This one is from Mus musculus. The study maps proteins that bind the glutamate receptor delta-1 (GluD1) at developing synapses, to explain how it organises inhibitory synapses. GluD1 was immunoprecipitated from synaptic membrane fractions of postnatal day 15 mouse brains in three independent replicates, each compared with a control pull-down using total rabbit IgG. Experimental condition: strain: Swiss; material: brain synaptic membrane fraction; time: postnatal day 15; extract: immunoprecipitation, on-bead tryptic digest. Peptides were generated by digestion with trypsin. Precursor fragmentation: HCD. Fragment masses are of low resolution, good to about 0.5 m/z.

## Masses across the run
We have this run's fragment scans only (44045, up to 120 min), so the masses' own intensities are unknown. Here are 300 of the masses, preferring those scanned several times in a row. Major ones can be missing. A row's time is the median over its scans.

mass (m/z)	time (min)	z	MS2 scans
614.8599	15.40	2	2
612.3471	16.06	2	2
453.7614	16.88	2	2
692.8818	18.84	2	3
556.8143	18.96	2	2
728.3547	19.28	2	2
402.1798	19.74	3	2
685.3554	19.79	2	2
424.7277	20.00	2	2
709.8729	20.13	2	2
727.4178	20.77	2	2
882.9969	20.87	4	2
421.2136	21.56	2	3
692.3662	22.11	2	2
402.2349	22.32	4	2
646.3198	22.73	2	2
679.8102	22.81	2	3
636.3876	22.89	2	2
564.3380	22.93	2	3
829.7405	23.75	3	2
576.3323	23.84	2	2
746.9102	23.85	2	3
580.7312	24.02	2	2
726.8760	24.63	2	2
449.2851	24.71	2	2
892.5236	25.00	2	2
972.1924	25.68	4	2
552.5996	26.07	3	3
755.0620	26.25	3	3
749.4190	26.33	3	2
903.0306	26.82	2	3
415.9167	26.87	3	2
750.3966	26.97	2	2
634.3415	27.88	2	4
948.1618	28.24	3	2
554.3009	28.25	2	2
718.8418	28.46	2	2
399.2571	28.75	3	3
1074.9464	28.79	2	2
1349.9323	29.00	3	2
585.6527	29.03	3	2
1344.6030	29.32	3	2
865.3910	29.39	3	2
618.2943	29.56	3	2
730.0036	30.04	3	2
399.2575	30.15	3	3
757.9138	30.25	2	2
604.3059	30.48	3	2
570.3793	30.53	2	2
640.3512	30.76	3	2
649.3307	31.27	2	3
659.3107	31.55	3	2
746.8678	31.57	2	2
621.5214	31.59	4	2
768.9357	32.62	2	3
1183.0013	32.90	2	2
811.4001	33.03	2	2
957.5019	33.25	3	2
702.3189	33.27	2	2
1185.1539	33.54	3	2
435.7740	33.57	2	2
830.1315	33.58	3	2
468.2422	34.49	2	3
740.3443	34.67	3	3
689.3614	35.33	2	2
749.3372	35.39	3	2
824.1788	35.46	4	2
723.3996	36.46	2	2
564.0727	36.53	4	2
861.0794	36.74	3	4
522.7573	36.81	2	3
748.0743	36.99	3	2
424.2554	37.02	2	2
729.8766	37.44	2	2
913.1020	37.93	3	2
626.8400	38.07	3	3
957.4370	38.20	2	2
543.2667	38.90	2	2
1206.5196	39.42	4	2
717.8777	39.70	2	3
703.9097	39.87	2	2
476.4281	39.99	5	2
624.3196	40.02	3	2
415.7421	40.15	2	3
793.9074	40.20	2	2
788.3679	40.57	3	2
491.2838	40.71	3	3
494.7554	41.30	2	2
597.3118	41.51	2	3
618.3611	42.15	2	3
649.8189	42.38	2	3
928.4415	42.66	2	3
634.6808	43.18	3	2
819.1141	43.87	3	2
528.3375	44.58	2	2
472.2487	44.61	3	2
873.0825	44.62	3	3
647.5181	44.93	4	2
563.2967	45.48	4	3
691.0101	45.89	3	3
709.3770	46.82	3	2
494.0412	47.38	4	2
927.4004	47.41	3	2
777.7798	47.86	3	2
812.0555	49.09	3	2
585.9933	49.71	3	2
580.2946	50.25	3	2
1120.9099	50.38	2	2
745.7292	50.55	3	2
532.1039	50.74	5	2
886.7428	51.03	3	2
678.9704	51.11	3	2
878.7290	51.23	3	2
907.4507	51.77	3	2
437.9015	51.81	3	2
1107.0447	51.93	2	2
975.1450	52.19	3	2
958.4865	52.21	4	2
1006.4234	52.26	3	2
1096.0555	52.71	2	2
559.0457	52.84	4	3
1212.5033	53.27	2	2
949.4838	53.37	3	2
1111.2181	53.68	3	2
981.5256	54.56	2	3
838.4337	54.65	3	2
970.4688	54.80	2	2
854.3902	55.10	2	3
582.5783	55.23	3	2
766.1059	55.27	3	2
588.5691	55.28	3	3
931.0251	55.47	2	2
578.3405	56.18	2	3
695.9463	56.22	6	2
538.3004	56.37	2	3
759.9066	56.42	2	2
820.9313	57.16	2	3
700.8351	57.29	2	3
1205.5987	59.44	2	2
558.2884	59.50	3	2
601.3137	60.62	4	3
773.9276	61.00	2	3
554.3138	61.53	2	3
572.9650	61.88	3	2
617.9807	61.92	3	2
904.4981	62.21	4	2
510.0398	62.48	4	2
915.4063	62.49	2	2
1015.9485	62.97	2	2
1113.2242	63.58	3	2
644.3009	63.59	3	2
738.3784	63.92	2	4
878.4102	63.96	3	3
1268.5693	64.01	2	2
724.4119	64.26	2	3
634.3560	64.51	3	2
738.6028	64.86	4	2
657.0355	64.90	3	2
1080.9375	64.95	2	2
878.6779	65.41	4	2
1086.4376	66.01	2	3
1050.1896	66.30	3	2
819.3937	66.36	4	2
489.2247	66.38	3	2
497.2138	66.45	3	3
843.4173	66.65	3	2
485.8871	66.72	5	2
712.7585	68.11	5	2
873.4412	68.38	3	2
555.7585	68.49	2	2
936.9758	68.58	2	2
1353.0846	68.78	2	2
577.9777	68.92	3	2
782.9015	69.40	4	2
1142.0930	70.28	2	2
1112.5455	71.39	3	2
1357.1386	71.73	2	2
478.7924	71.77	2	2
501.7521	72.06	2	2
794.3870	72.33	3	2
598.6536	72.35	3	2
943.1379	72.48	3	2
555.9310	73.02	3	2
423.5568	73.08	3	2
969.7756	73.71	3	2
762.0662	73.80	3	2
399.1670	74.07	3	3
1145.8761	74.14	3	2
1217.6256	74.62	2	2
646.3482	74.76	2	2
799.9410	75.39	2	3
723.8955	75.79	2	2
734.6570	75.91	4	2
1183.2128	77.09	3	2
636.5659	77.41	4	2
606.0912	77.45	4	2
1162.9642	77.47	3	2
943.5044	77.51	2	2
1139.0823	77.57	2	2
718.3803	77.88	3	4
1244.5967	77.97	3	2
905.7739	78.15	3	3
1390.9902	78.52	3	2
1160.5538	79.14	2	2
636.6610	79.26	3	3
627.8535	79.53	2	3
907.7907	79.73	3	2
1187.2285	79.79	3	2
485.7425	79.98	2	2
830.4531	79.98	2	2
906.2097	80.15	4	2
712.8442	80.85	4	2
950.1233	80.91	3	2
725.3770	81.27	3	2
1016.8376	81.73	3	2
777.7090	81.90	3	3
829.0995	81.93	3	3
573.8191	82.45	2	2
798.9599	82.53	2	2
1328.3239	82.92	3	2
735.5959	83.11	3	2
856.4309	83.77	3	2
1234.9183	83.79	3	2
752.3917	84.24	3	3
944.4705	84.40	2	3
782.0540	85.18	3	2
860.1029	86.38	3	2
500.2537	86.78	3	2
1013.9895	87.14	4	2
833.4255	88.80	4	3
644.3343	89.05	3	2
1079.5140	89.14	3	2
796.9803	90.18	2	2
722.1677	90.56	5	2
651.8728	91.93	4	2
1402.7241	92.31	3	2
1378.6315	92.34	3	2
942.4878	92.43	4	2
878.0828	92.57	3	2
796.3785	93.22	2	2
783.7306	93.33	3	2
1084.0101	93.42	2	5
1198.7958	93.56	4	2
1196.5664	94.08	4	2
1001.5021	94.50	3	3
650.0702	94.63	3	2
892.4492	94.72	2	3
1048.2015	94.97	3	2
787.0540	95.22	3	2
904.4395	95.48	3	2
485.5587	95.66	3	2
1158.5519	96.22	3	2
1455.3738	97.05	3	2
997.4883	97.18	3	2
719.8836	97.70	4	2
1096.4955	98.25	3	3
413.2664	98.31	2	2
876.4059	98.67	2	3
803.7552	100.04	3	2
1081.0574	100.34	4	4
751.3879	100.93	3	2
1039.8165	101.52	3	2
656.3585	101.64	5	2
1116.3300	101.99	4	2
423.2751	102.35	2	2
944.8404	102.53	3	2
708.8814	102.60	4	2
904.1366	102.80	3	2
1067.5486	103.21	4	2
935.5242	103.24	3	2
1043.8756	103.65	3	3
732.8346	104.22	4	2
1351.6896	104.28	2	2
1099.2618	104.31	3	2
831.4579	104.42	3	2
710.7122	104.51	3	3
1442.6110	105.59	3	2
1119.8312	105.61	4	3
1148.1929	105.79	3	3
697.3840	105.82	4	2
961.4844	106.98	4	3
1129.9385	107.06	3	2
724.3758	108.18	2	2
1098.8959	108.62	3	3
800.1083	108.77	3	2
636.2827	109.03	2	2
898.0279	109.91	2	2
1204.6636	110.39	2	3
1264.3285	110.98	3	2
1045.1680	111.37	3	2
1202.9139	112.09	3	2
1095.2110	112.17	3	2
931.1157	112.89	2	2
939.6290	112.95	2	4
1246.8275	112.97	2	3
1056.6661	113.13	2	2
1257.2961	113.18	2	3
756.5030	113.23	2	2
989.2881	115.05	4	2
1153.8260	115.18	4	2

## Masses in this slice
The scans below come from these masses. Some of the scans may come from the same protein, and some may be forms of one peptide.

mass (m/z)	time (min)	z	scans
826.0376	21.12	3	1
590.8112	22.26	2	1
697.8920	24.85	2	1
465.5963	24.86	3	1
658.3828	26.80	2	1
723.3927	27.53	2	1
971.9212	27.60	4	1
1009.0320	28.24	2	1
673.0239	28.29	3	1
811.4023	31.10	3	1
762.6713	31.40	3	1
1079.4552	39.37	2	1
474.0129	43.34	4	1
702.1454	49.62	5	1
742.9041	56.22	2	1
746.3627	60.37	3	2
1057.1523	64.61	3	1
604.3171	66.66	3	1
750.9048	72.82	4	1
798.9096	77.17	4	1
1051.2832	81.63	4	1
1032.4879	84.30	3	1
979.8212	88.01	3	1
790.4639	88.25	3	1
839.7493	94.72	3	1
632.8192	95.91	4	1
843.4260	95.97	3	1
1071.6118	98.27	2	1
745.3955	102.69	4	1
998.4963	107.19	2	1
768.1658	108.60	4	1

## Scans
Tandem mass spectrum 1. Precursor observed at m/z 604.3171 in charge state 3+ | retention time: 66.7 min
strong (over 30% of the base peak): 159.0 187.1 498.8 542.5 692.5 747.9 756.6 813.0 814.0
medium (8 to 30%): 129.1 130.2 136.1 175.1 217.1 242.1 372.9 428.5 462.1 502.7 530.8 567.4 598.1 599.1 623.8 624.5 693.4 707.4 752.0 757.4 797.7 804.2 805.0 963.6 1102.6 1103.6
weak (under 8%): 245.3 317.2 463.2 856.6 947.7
Assignments: 159.0: immonium W, 175.1: y1, 187.1: b2, 372.9: y5^2 or y8-H2O^3, 428.5: b4 or y6-H2O^2, 462.1: y10^3, 502.7: y7^2, 542.5: y12^3, 567.4: y8^2, 623.8: y9^2, 692.5: y10^2, 756.6: y11^2, 813.0: y12^2, 856.6: y6-NH3
Top hit: SVLQHLEMELNRWR
Probability correct: 0.99
Alternative assignments: -
From: Kinesin heavy chain isoform 5C (Kif5c, P28738)

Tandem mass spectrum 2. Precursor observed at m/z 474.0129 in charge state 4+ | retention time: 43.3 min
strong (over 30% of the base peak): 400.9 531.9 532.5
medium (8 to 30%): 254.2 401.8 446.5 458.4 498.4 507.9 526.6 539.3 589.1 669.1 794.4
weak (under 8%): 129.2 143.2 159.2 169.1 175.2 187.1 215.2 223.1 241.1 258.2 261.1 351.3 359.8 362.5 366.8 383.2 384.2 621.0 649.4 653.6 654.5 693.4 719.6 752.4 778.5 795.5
Assignments: 159.2: a2, 169.1: b2-H2O, 175.2: y1, 187.1: b2, 215.2: y2-NH3, 383.2: b4-H2O, 400.9: y7^2, 446.5: y12^3, 458.4: y8^2, 498.4: y13^3, 507.9: y9^2, 531.9: y14^3, 539.3: b5-H2O, 589.1: y16^3, 669.1: y12^2
Top hit: EGITRPPQVDVRDVVGR
Probability correct: 0.99
Alternative assignments: -
From: SR-related and CTD-associated factor 8 (Scaf8, Q6DID3)

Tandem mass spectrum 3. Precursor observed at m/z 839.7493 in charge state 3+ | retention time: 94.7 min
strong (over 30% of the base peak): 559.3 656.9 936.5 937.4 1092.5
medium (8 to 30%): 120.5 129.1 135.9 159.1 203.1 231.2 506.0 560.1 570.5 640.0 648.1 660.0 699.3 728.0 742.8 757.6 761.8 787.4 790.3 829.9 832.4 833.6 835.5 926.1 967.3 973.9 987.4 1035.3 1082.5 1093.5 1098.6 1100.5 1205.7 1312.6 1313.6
Assignments: 129.1: y1-H2O, 135.9: immonium Y, 159.1: immonium W, 203.1: a2, 231.2: b2, 559.3: y4, 560.1: y4 13C, 656.9: b10^2, 835.5: y6, 936.5: y7, 937.4: y7 13C, 1092.5: y9, 1093.5: y9 13C, 1098.6: b8, 1205.7: y10, 1312.6: b10, 1313.6: b10 13C
Top hit: TEYKQFWDVDLGVTYIPWEK
Probability correct: 0.90
Alternative assignments: -
From: SR-related and CTD-associated factor 8 (Scaf8, Q6DID3)

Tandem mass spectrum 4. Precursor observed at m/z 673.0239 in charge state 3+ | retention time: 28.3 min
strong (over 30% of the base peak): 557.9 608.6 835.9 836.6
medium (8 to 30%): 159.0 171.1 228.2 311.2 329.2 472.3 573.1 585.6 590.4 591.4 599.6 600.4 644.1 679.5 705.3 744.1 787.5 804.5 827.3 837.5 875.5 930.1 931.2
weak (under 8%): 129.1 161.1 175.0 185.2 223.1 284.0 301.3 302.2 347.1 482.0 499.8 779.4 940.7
Assignments: 159.0: b2, 175.0: y1, 329.2: b4-H2O, 347.1: b4, 472.3: y4, 557.9: y16^3, 591.4: y17^3 or y11-H2O^2, 600.4: y5, 644.1: y12^2, 679.5: y13^2, 744.1: y14^2, 787.5: y15^2, 835.9: y16^2, 930.1: y18^2, 940.7: y8
Top hit: ASSTPSEASSTALVQKPVTR
Probability correct: 0.99
Alternative assignments: -
From: Melanoma-associated antigen H1 (Mageh1, Q9NWG9)

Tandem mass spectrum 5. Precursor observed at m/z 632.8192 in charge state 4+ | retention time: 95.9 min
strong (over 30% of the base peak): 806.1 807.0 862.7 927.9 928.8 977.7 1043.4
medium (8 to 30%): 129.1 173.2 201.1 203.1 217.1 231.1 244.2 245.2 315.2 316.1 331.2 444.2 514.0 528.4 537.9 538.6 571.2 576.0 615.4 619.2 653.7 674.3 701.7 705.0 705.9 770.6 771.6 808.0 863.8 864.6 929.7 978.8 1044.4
Assignments: 129.1: b2, 244.2: y2 or b3, 315.2: y3, 331.2: b4, 444.2: b5, 537.9: y12^3, 674.3: b7, 705.0: y10^2, 770.6: y11^2, 806.1: y12^2, 862.7: y13^2, 927.9: y14^2, 977.7: y15^2, 1043.4: b17^2 or y16^2
Top hit: AGDSLMVMIAMK[Biotin]MEHTIKAPK
Probability correct: 0.50
Alternative assignments: AGDSLMVMIAMKMEHTIK[Biotin]APK (0.30)
From: Methylcrotonoyl-CoA carboxylase subunit alpha, mitochondrial (Mccc1, Q99MR8)

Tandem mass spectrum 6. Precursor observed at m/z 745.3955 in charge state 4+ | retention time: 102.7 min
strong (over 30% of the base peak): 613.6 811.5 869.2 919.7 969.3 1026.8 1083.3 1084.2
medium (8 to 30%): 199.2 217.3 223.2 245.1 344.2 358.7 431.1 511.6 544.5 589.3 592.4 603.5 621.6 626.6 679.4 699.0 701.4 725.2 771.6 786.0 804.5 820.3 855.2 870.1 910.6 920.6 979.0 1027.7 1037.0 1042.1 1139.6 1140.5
Assignments: 217.3: a2, 245.1: b2, 544.5: y9^2, 613.6: y15^3, 679.4: b12^2, 701.4: b6, 811.5: y13^2, 869.2: y14^2, 910.6: y15-H2O^2 or b8-NH3, 919.7: y15^2, 969.3: y16^2, 1026.8: y17^2, 1083.3: y18^2, 1139.6: y19^2
Top hit: MLLTEILLDVTDEEIYYVAKDAHRK
Probability correct: 0.99
Alternative assignments: -
From: Arginine/serine-rich protein PNISR (Pnisr, A2AJT4)

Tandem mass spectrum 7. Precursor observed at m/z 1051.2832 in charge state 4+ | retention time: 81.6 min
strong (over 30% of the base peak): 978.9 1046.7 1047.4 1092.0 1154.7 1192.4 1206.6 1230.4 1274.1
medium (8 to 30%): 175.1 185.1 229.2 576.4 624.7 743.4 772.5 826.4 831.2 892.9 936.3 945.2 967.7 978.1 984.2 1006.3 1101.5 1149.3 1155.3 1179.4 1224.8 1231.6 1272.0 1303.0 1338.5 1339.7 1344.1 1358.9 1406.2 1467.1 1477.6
Assignments: nothing assigned
Top hit: no peptide assigned

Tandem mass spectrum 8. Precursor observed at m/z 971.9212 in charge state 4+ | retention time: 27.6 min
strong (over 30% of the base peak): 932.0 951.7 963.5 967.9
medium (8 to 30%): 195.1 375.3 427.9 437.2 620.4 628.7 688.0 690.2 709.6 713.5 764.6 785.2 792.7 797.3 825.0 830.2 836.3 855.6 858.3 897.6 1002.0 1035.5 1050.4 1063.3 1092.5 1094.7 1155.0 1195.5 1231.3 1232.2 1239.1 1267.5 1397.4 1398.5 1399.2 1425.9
Assignments: 195.1: b2, 713.5: y7, 764.6: y15^2, 797.3: y24^3, 932.0: y28^3, 967.9: prec-H2O^4, 1035.5: b11, 1063.3: y32^3, 1092.5: b12, 1094.7: y21^2, 1195.5: y24^2, 1267.5: y26^2 or y13, 1397.4: y28^2, 1425.9: y29^2
Top hit: HGSGSGQSSSYGPYGSGSGWSSSRGPYESGSGHSSGLGHR
Probability correct: 0.90
Alternative assignments: -
From: Hornerin (HRNR, Q86YZ3, Homo sapiens), a common contaminant

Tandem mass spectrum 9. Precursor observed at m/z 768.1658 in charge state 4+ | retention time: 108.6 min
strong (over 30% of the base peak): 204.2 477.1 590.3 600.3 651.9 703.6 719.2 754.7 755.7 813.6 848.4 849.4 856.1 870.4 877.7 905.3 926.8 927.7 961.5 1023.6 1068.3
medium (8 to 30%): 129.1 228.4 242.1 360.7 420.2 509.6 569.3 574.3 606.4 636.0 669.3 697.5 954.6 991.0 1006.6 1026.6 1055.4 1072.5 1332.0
Assignments: 129.1: y1-H2O, 204.2: y2, 242.1: b4-H2O^2, 420.2: y4, 509.6: b13^3, 590.3: y6, 697.5: b12-H2O^2 or b18-H2O^3, 703.6: b18^3, 719.2: y7, 813.6: b14^2, 848.4: y8, 849.4: y8 13C, 870.4: b15^2, 926.8: b16^2, 954.6: b8, 961.5: y9, 991.0: b17^2, 1072.5: y10-NH3
Top hit: NEEKIQVLTDKIDVLLQQIEELGSEGK via the M+1 peak
Probability correct: 0.98
Alternative assignments: -
From: Luc7-like protein 3 (Luc7l3, Q5SUF2)

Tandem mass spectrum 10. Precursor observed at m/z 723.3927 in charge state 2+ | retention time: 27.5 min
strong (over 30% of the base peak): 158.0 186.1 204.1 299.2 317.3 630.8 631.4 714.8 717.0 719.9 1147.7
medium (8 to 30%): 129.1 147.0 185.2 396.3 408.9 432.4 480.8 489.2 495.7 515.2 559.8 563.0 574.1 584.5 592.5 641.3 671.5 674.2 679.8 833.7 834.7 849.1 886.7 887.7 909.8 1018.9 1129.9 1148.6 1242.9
Assignments: 129.1: y1-H2O, 147.0: y1, 158.0: a2, 186.1: b2, 204.1: y2, 299.2: b3, 317.3: y3, 396.3: b4-NH3, 432.4: y4, 630.8: y11^2, 714.8: prec-H2O^2, 886.7: b8, 1147.7: y10, 1148.6: y10 13C, 1242.9: b11
Top hit: NAINMKDVKDLGK
Probability correct: 0.99
Alternative assignments: -
From: Synaptotagmin-1 (Syt1, P46096)

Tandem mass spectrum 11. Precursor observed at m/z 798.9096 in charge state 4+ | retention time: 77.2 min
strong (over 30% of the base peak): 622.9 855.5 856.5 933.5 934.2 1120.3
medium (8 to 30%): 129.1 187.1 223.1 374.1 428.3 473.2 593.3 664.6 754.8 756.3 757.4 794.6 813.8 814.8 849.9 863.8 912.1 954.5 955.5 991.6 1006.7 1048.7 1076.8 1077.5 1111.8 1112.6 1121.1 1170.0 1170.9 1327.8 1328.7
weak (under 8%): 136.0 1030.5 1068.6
Assignments: 136.0: immonium Y, 187.1: y2-NH3, 428.3: b7^2 or y4-H2O, 593.3: b5, 622.9: y18^3, 664.6: b12^2, 756.3: b6, 794.6: prec-H2O^4, 813.8: y15^2, 849.9: y16^2, 855.5: b7, 933.5: y18^2, 954.5: b8, 955.5: b8 13C, 1076.8: y21^2, 1120.3: y22^2, 1170.0: y23^2, 1327.8: b12, 1328.7: b12 13C
Top hit: VRSSYYVVSGNDPAAEEPSRAVLDALLEGK
Probability correct: 0.90
Alternative assignments: -
From: Microtubule-associated protein 1B (Map1b, P14873)

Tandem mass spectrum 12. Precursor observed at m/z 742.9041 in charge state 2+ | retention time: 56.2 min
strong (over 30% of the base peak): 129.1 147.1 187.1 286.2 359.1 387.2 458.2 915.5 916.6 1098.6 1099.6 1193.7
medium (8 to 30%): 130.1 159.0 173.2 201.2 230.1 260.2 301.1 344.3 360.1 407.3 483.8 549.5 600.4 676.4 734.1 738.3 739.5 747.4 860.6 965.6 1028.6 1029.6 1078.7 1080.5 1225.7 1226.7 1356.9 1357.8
Assignments: 129.1: y1-H2O, 147.1: y1, 260.2: y2, 407.3: b3, 676.4: y6, 734.1: prec-H2O^2, 738.3: b6, 747.4: y7, 860.6: y8, 1078.7: y10, 1193.7: y11, 1225.7: b11, 1226.7: b11 13C, 1356.9: y12, 1357.8: y12 13C
Top hit: KYDAFLASESLIK
Probability correct: 0.99
Alternative assignments: -
From: Large ribosomal subunit protein uL1 (Rpl10a, P53026)

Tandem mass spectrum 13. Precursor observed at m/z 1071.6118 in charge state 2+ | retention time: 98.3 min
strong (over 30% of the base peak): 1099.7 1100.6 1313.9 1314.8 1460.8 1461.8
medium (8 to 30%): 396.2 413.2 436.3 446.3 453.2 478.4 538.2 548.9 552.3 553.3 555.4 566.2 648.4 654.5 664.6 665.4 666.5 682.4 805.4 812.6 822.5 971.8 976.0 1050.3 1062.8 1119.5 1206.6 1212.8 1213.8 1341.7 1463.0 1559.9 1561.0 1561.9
Assignments: 396.2: b4-NH3, 413.2: b4, 446.3: y4, 453.2: b5-NH3, 555.4: a6, 566.2: b6-NH3, 648.4: y12-H2O^2, 654.5: a7, 665.4: b7-NH3, 682.4: b7, 812.6: b8-NH3, 1062.8: prec-H2O^2, 1099.7: y10, 1100.6: y10 13C, 1212.8: y11, 1213.8: y11 13C, 1313.9: y12, 1314.8: y12 13C, 1460.8: y13, 1461.8: y13 13C, 1559.9: y14, 1561.0: y14 13C
Top hit: LNGQGLVFTLPLTDQVSVIK
Probability correct: 0.90
Alternative assignments: -
From: Splicing factor 3A subunit 1 (Sf3a1, Q8K4Z5)

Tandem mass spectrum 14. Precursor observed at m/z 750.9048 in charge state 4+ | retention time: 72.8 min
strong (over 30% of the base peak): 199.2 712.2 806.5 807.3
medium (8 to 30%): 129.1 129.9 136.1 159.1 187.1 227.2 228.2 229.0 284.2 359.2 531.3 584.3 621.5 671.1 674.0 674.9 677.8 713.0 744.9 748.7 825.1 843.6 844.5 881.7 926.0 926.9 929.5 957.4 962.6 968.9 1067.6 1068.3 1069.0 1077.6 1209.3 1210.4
Assignments: 136.1: immonium Y, 199.2: a2, 227.2: b2, 284.2: b3, 359.2: y6^2, 531.3: y15^3, 584.3: b6, 621.5: y12^2, 671.1: y13^2, 712.2: y20^3, 806.5: y23^3, 929.5: b18^2, 957.4: y9-NH3 or y28-H2O^3, 962.6: y18^2, 1067.6: y20^2, 1077.6: b11, 1209.3: y23^2
Top hit: ILGGNEPGEPIYIGHIVPLGAADTDGRLR
Probability correct: 0.90
Alternative assignments: -
From: Membrane-associated guanylate kinase, WW and PDZ domain-containing protein 1 (Magi1, Q6RHR9)

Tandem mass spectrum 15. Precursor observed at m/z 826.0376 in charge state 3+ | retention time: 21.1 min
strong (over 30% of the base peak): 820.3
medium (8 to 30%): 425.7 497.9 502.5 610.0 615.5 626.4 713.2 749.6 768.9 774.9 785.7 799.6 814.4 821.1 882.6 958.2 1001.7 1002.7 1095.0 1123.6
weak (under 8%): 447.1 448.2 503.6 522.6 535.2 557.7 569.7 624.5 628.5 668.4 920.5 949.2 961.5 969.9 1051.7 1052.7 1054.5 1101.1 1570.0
Assignments: 425.7: y8^2, 497.9: y10^2, 569.7: y12^2, 610.0: y18^3, 626.4: y6, 713.2: y7 or b14^2, 785.7: b16^2, 820.3: prec-H2O^3, 882.6: b18^2, 958.2: y19^2, 1001.7: y20^2, 1051.7: y11, 1054.5: b22^2, 1095.0: y21^2
Top hit: SGSGWSSSRGPYESGSGHSSGLGHR
Probability correct: 0.99
Alternative assignments: -
From: Hornerin (HRNR, Q86YZ3, Homo sapiens), a common contaminant

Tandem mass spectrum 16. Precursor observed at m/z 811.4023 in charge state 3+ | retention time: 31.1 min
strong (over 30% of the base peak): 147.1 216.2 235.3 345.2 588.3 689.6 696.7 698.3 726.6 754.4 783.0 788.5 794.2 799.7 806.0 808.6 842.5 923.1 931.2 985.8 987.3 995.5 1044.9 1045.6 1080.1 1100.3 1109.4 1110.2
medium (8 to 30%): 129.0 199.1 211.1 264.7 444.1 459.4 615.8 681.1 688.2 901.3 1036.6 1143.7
Assignments: 147.1: y1, 199.1: b2-NH3, 216.2: b2, 345.2: b3, 444.1: b4, 588.3: y5, 615.8: b16^3, 688.2: b6, 696.7: b18^3 or y18^3, 923.1: b16^2, 987.3: b17^2, 1044.9: y18^2, 1045.6: y9, 1109.4: y19^2, 1143.7: b20^2
Top hit: SQEVEDKTRANEQLTDELAQK
Probability correct: 0.90
Alternative assignments: -
From: Kinesin heavy chain isoform 5C (Kif5c, P28738)

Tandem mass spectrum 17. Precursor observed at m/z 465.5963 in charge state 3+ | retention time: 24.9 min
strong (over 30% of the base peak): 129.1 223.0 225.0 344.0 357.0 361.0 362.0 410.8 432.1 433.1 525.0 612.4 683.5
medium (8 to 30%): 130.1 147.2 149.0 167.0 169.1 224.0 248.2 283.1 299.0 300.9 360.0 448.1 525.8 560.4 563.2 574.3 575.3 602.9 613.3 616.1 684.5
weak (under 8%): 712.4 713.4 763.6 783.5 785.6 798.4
Assignments: 129.1: a1 or y1-H2O, 147.2: y1, 248.2: y2, 299.0: b3 or y8-H2O^3, 357.0: y6^2, 410.8: b8^2, 525.0: b10^2, 574.3: b11^2, 575.3: y5, 612.4: b6, 613.3: b6 13C, 616.1: b12-H2O^2, 683.5: b7, 684.5: b7 13C, 712.4: y6, 783.5: y7
Top hit: RAAALEAHLDVTK
Probability correct: 0.99
Alternative assignments: -
From: Nuclear speckle splicing regulatory protein 1 (Nsrp1, Q5NCR9)

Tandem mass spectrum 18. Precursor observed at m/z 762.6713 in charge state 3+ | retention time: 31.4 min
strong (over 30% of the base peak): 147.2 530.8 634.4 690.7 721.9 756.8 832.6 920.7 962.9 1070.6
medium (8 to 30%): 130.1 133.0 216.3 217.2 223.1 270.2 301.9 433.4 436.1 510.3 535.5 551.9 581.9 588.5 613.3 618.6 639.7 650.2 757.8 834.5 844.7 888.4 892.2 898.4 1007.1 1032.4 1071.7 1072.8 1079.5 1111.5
Assignments: 130.1: y1-NH3, 147.2: y1, 530.8: y9^2, 588.5: y10^2, 721.9: b12^2, 756.8: prec-H2O^3, 898.4: b15^2, 962.9: b16^2, 1070.6: b18^2, 1111.5: b9
Top hit: LMDRFDFGEDSEHSEESKK
Probability correct: 0.90
Alternative assignments: -
From: SR-related and CTD-associated factor 8 (Scaf8, Q6DID3)

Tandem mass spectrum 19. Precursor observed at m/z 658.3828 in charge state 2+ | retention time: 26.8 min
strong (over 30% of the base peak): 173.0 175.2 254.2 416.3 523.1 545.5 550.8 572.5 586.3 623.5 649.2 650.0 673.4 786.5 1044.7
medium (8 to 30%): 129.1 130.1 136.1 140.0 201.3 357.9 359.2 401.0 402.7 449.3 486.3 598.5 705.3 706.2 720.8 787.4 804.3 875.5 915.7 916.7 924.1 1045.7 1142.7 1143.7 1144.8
Assignments: 173.0: b2, 175.2: y1, 254.2: b3-H2O, 401.0: b4, 416.3: y3, 449.3: y7-H2O^2, 523.1: y8^2, 545.5: y4, 572.5: y9^2, 649.2: prec-H2O^2, 673.4: y5, 786.5: y6, 787.4: y6 13C, 915.7: y7, 1044.7: y8, 1045.7: y8 13C, 1143.7: y9, 1144.8: y9 13C
Top hit: ATVEELKEKLR
Probability correct: 0.99
Alternative assignments: -
From: Luc7-like protein 3 (Luc7l3, Q5SUF2)

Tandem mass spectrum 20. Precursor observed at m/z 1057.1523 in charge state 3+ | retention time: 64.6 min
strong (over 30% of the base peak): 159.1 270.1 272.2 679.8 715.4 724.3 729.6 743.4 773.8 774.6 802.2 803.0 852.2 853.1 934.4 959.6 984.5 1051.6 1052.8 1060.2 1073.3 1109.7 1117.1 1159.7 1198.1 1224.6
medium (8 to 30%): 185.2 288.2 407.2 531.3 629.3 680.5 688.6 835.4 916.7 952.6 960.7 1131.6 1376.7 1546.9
Assignments: 185.2: b2, 272.2: b3, 288.2: y3-H2O, 407.2: y4, 531.3: b6, 629.3: b13-H2O^2, 688.6: b14^2, 724.3: y7, 773.8: b16^2, 802.2: b17^2, 835.4: y8-H2O, 852.2: b18^2, 916.7: b19^2, 952.6: y9, 984.5: b10-H2O, 1060.2: b22^2, 1109.7: b23^2, 1131.6: b11, 1376.7: b14, 1546.9: b16
Top hit: LASSGDVDKEESGTVAGVESEAVVESTETEGT
Probability correct: 0.90
Alternative assignments: -
From: SR-related and CTD-associated factor 8 (Scaf8, Q6DID3)

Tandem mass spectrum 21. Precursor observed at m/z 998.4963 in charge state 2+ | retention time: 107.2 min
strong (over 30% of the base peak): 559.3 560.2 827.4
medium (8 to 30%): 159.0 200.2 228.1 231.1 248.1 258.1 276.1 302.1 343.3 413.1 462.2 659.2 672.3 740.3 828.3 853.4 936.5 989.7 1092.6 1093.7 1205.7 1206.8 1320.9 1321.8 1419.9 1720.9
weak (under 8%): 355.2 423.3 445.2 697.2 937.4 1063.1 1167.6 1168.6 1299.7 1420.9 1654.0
Relative to scan 3, this peptide measures about 521.25 Da lighter. Shared peaks include that scan's y4, y7, y9 and y10.
Assignments: 159.0: immonium W, 248.1: a2, 258.1: b2-H2O or y2-H2O, 276.1: y2 or b2, 462.2: b3 or y3, 559.3: y4, 560.2: y4 13C, 659.2: b5-NH3, 672.3: y5, 936.5: y7, 937.4: y7 13C, 989.7: prec-H2O^2, 1092.6: y9, 1093.7: y9 13C, 1205.7: y10, 1419.9: y12, 1420.9: y12 13C, 1720.9: y14 or b14
Top hit: QFWDVDLGVTYIPWEK
Probability correct: 0.99
Alternative assignments: -
From: SR-related and CTD-associated factor 8 (Scaf8, Q6DID3)

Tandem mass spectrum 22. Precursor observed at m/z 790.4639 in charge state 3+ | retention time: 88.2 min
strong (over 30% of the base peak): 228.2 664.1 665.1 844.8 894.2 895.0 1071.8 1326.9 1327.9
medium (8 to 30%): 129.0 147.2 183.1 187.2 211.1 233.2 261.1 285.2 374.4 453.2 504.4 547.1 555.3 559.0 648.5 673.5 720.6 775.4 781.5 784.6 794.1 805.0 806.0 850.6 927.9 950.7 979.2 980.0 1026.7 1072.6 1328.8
Assignments: 129.0: y1-H2O, 147.2: y1, 211.1: b2-NH3, 228.2: b2, 285.2: b3, 374.4: y3, 453.2: b5-NH3, 555.3: a6, 559.0: y10^2, 664.1: y12^2, 673.5: y6, 720.6: y13^2, 784.6: prec-H2O^3, 844.8: y15^2, 894.2: y16^2, 950.7: y17^2, 979.2: y18^2, 1026.7: b10-NH3, 1071.8: y20^2, 1326.9: y12, 1327.9: y12 13C
Top hit: LNGQGLVFTLPLTDQVSVIKVK
Probability correct: 0.99
Alternative assignments: -
From: Splicing factor 3A subunit 1 (Sf3a1, Q8K4Z5)

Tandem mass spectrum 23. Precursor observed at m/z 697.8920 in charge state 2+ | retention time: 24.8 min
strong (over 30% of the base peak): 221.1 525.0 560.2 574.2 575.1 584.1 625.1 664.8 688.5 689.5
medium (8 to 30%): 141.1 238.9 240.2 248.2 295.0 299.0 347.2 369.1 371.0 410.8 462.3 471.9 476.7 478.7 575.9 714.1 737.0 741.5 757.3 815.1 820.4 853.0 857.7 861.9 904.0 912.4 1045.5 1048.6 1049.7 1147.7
The same neutral mass as scan 17, at another charge and at about the same time. The peaks in common include that scan's b8^2, b10^2, b11^2 and y2.
Assignments: 248.2: y2, 347.2: y3, 410.8: b8^2, 462.3: y4, 525.0: b10^2, 574.2: b11^2, 584.1: y11^2, 625.1: b12^2, 688.5: prec-H2O^2, 820.4: b8, 912.4: y8, 1048.6: b10, 1147.7: b11
Top hit: RAAALEAHLDVTK
Probability correct: 0.99
Alternative assignments: -
From: Nuclear speckle splicing regulatory protein 1 (Nsrp1, Q5NCR9)

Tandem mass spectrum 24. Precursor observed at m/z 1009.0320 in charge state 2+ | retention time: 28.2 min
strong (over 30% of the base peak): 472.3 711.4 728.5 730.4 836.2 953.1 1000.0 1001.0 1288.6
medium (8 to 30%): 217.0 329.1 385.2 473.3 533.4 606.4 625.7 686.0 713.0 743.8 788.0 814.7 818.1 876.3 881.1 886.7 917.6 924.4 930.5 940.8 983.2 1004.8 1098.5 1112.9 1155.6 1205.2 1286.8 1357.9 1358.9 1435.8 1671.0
The same neutral mass as scan 4, at another charge and at about the same time. Recurring here: scan 4's y4, y8 and y16^2.
Assignments: 329.1: b4-H2O, 472.3: y4, 473.3: y4 13C, 728.5: y6, 818.1: b9, 836.2: y16^2, 886.7: y17^2, 940.8: y8, 1000.0: prec-H2O^2, 1001.0: prec-NH3^2, 1112.9: y10, 1286.8: y12, 1357.9: y13, 1358.9: y13 13C, 1671.0: y16
Top hit: ASSTPSEASSTALVQKPVTR
Probability correct: 0.99
Alternative assignments: -
From: Melanoma-associated antigen H1 (Mageh1, Q9NWG9)

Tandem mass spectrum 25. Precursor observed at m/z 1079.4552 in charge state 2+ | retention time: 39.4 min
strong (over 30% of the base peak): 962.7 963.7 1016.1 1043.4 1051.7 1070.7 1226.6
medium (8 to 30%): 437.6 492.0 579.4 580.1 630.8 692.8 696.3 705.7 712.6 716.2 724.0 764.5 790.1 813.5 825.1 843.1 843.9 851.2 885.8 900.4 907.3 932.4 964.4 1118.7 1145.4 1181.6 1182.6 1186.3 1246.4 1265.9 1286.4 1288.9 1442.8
Assignments: 492.0: y4, 579.4: y5, 716.2: y6, 907.3: b7-H2O, 932.4: y8, 962.7: b16^2, 964.4: b8-H2O, 1070.7: prec-H2O^2, 1226.6: b10, 1442.8: b12
Top hit: LMDRFDFGEDSEHSEESK
Probability correct: 0.90
Alternative assignments: -
From: SR-related and CTD-associated factor 8 (Scaf8, Q6DID3)

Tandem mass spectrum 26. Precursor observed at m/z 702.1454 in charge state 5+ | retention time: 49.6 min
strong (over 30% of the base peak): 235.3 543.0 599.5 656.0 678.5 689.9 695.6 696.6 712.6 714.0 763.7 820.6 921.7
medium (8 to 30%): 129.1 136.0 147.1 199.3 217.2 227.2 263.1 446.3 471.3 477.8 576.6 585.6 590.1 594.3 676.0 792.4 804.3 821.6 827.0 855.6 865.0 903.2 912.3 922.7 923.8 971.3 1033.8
Assignments: 129.1: y1-H2O, 147.1: y1, 543.0: y9^2, 576.6: b17^3, 599.5: y10^2, 656.0: y11^2, 678.5: b13^2, 695.6: b20^3, 712.6: y12^2, 714.0: b14^2, 763.7: b15^2, 820.6: b16^2, 903.2: b9
Top hit: GNGDRQFAGPHFAAVNSNNEIIITDFHNHSVK
Probability correct: 0.90
Alternative assignments: -
From: Tripartite motif-containing protein 2 (Trim2, Q9ESN6)

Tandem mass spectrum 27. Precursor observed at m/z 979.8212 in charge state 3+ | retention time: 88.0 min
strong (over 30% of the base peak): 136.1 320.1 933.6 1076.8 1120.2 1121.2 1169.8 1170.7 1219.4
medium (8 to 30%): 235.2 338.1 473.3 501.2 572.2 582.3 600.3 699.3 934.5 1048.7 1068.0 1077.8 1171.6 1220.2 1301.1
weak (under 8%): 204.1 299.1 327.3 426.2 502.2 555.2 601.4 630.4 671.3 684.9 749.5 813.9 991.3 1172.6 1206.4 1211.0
Against scan 11, this peptide measures about 255.17 Da lighter. Recurring here: that scan's y15^2, y18^2, y21^2, y22^2 and y23^2. Moved by the same mass: that scan's b5 to 338.1 (b3 here), b6 to 501.2 (b4 here), b7 to 600.3 (b5 here), b8 to 699.3 (b6 here).
Assignments: 136.1: immonium Y, 204.1: y2, 320.1: b3-H2O, 338.1: b3, 473.3: a4, 501.2: b4, 502.2: b4 13C, 572.2: a5, 582.3: b5-H2O, 600.3: b5, 601.4: b5 13C, 630.4: y6, 671.3: a6, 684.9: y13^2, 699.3: b6, 749.5: y14^2, 813.9: y15^2, 933.6: y18^2, 1068.0: y21-NH3^2 or y21-H2O^2, 1076.8: y21^2, 1120.2: y22^2, 1169.8: y23^2, 1219.4: y24^2, 1301.1: y25^2
Top hit: SSYYVVSGNDPAAEEPSRAVLDALLEGK
Probability correct: 0.90
Alternative assignments: -
From: Microtubule-associated protein 1B (Map1b, P14873)

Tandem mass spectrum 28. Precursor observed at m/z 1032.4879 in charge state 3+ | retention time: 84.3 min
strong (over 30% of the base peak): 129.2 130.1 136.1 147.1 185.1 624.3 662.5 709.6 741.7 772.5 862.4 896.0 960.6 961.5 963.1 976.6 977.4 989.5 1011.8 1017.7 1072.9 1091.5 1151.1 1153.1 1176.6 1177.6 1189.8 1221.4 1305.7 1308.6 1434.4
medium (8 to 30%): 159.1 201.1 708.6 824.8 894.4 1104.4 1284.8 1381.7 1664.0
Assignments: 129.2: y1-H2O, 147.1: y1, 159.1: immonium W, 624.3: b12^2, 662.5: y5, 708.6: y12-H2O^2 or b14-H2O^2, 862.4: y7, 896.0: b17^2, 960.6: b18^2, 976.6: y8, 989.5: b9, 1153.1: b22^2, 1176.6: y10, 1189.8: b11, 1305.7: y11, 1434.4: y26^2 or b14
Top hit: VKVDDLDGFAEGGMIDQETVNAEWETVK
Probability correct: 0.90
Alternative assignments: -
From: SR-related and CTD-associated factor 8 (Scaf8, Q6DID3)

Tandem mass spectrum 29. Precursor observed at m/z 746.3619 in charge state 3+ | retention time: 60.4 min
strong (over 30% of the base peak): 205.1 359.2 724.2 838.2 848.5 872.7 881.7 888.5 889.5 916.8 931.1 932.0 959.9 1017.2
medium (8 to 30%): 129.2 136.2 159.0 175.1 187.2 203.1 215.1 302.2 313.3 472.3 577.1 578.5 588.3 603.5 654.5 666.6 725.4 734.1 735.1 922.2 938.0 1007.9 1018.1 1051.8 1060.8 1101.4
Assignments: 136.2: immonium Y, 187.2: y2-H2O, 205.1: y2, 302.2: y3-H2O, 588.3: b15^3, 666.6: b11^2, 724.2: b12^2, 838.2: b14^2, 872.7: b15-H2O^2, 881.7: b15^2, 922.2: b16-H2O^2, 931.1: b16^2, 959.9: b17^2, 1017.2: b18^2, 1051.8: b19-H2O^2, 1060.8: b19^2
Top hit: QRDLYRPLSSDDLDSVGDSV
Probability correct: 0.90
Alternative assignments: -
From: Isoform 2 of Serine/threonine-protein kinase DCLK1 (Dclk1, Q9JLM8-2)

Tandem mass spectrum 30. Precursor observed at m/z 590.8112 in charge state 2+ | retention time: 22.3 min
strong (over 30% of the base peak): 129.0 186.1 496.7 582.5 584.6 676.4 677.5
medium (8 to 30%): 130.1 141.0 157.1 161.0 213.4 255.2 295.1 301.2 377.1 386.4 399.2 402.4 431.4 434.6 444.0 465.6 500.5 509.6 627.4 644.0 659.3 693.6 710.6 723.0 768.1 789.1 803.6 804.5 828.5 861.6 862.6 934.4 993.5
Assignments: 161.0: a2, 295.1: y2, 377.1: b4, 431.4: y7^2, 496.7: y8^2, 500.5: b9^2, 659.3: y5-NH3, 676.4: y5, 677.5: y5 13C, 804.5: y6, 861.6: y7
Top hit: STMGKPQRLY
Probability correct: 0.95
Alternative assignments: -
From: Large ribosomal subunit protein uL1 (Rpl10a, P53026)

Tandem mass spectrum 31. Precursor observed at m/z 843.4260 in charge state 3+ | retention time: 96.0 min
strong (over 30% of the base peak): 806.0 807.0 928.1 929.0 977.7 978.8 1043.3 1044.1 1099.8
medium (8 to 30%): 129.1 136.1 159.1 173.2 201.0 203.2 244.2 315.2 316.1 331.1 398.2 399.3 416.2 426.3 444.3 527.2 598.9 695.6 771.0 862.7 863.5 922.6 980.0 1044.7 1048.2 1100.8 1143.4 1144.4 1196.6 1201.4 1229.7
Assignments: 129.1: b2, 244.2: y2 or b3, 315.2: y3, 331.1: b4, 426.3: b5-H2O, 444.3: b5, 806.0: y12^2, 862.7: y13^2, 928.1: y14^2, 977.7: y15^2, 1043.3: y16^2, 1099.8: y17^2, 1143.4: y18^2 or b19^2
Top hit: AGDSLMVMIAMKMEHTIK[Biotin]APK
Probability correct: 0.35
Alternative assignments: AGDSLMVMIAMKMEHTIKAPK[Biotin] (0.25); AGDSLMVMIAMK[Biotin]MEHTIKAPK (0.15)
From: Methylcrotonoyl-CoA carboxylase subunit alpha, mitochondrial (Mccc1, Q99MR8), if the peptide is right

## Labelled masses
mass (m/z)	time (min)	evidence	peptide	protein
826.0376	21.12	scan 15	SGSGWSSSRGPYESGSGHSSGLGHR	HRNR of Homo sapiens, a contaminant
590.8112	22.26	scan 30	STMGKPQRLY	Rpl10a
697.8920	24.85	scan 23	RAAALEAHLDVTK	Nsrp1
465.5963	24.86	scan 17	RAAALEAHLDVTK	Nsrp1
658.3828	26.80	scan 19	ATVEELKEKLR	Luc7l3
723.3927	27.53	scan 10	NAINMKDVKDLGK	Syt1
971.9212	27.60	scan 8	HGSGSGQSSSYGPYGSGSGWSSSRGPYESGSGHSSGLGHR	HRNR of Homo sapiens, a contaminant
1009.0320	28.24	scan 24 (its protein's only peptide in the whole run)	ASSTPSEASSTALVQKPVTR	Mageh1 (rests on one peptide)
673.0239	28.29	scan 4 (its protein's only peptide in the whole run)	ASSTPSEASSTALVQKPVTR	Mageh1 (rests on one peptide)
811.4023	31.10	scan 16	SQEVEDKTRANEQLTDELAQK	Kif5c
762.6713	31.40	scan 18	LMDRFDFGEDSEHSEESKK	Scaf8
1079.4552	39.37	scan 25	LMDRFDFGEDSEHSEESK	Scaf8
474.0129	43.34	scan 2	EGITRPPQVDVRDVVGR	Scaf8
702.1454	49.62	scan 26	GNGDRQFAGPHFAAVNSNNEIIITDFHNHSVK	Trim2
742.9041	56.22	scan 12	KYDAFLASESLIK	Rpl10a
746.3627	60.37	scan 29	QRDLYRPLSSDDLDSVGDSV	Dclk1
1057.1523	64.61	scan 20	LASSGDVDKEESGTVAGVESEAVVESTETEGT	Scaf8
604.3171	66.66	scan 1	SVLQHLEMELNRWR	Kif5c
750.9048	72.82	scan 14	ILGGNEPGEPIYIGHIVPLGAADTDGRLR	Magi1
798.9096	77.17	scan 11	VRSSYYVVSGNDPAAEEPSRAVLDALLEGK	Map1b
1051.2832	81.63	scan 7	unknown	-
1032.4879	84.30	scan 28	VKVDDLDGFAEGGMIDQETVNAEWETVK	Scaf8
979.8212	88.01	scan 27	SSYYVVSGNDPAAEEPSRAVLDALLEGK	Map1b
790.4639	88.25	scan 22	LNGQGLVFTLPLTDQVSVIKVK	Sf3a1
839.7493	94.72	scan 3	TEYKQFWDVDLGVTYIPWEK	Scaf8
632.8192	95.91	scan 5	AGDSLMVMIAMK[Biotin]MEHTIKAPK (site uncertain)	Mccc1
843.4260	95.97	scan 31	AGDSLMVMIAMKMEHTIK[Biotin]APK (only a guess)	Mccc1, if the peptide is right
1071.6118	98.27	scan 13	LNGQGLVFTLPLTDQVSVIK	Sf3a1
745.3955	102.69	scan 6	MLLTEILLDVTDEEIYYVAKDAHRK	Pnisr
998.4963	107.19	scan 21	QFWDVDLGVTYIPWEK	Scaf8
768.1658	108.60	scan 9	NEEKIQVLTDKIDVLLQQIEELGSEGK via the M+1 peak	Luc7l3

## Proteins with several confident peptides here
- Scans 1 and 16: 2 peptides of Kinesin heavy chain isoform 5C (Kif5c, P28738). These scans cover residues 358-371 and 501-521 of its 956 residues.
- Scans 2, 3, 18, 20, 21, 25 and 28: 7 peptides of SR-related and CTD-associated factor 8 (Scaf8, Q6DID3). These scans cover residues 263-281, 556-603, 1023-1039 and 1237-1268 of its 1268 residues.
- Scans 8 and 15: 2 peptides of Hornerin (HRNR, Q86YZ3, Homo sapiens), a common contaminant. These scans cover residues 1029-1053 and 1954-1993 of its 2850 residues.
- Scans 9 and 19: 2 peptides of Luc7-like protein 3 (Luc7l3, Q5SUF2). These scans cover residues 125-151 and 225-235 of its 432 residues.
- Scans 11 and 27: 2 peptides of Microtubule-associated protein 1B (Map1b, P14873). These scans cover residues 2376-2405 of its 2464 residues.
- Scans 12 and 30: 2 peptides of Large ribosomal subunit protein uL1 (Rpl10a, P53026). These scans cover residues 106-118 and 208-217 of its 217 residues.
- Scans 13 and 22: 2 peptides of Splicing factor 3A subunit 1 (Sf3a1, Q8K4Z5). These scans cover residues 720-741 of its 791 residues.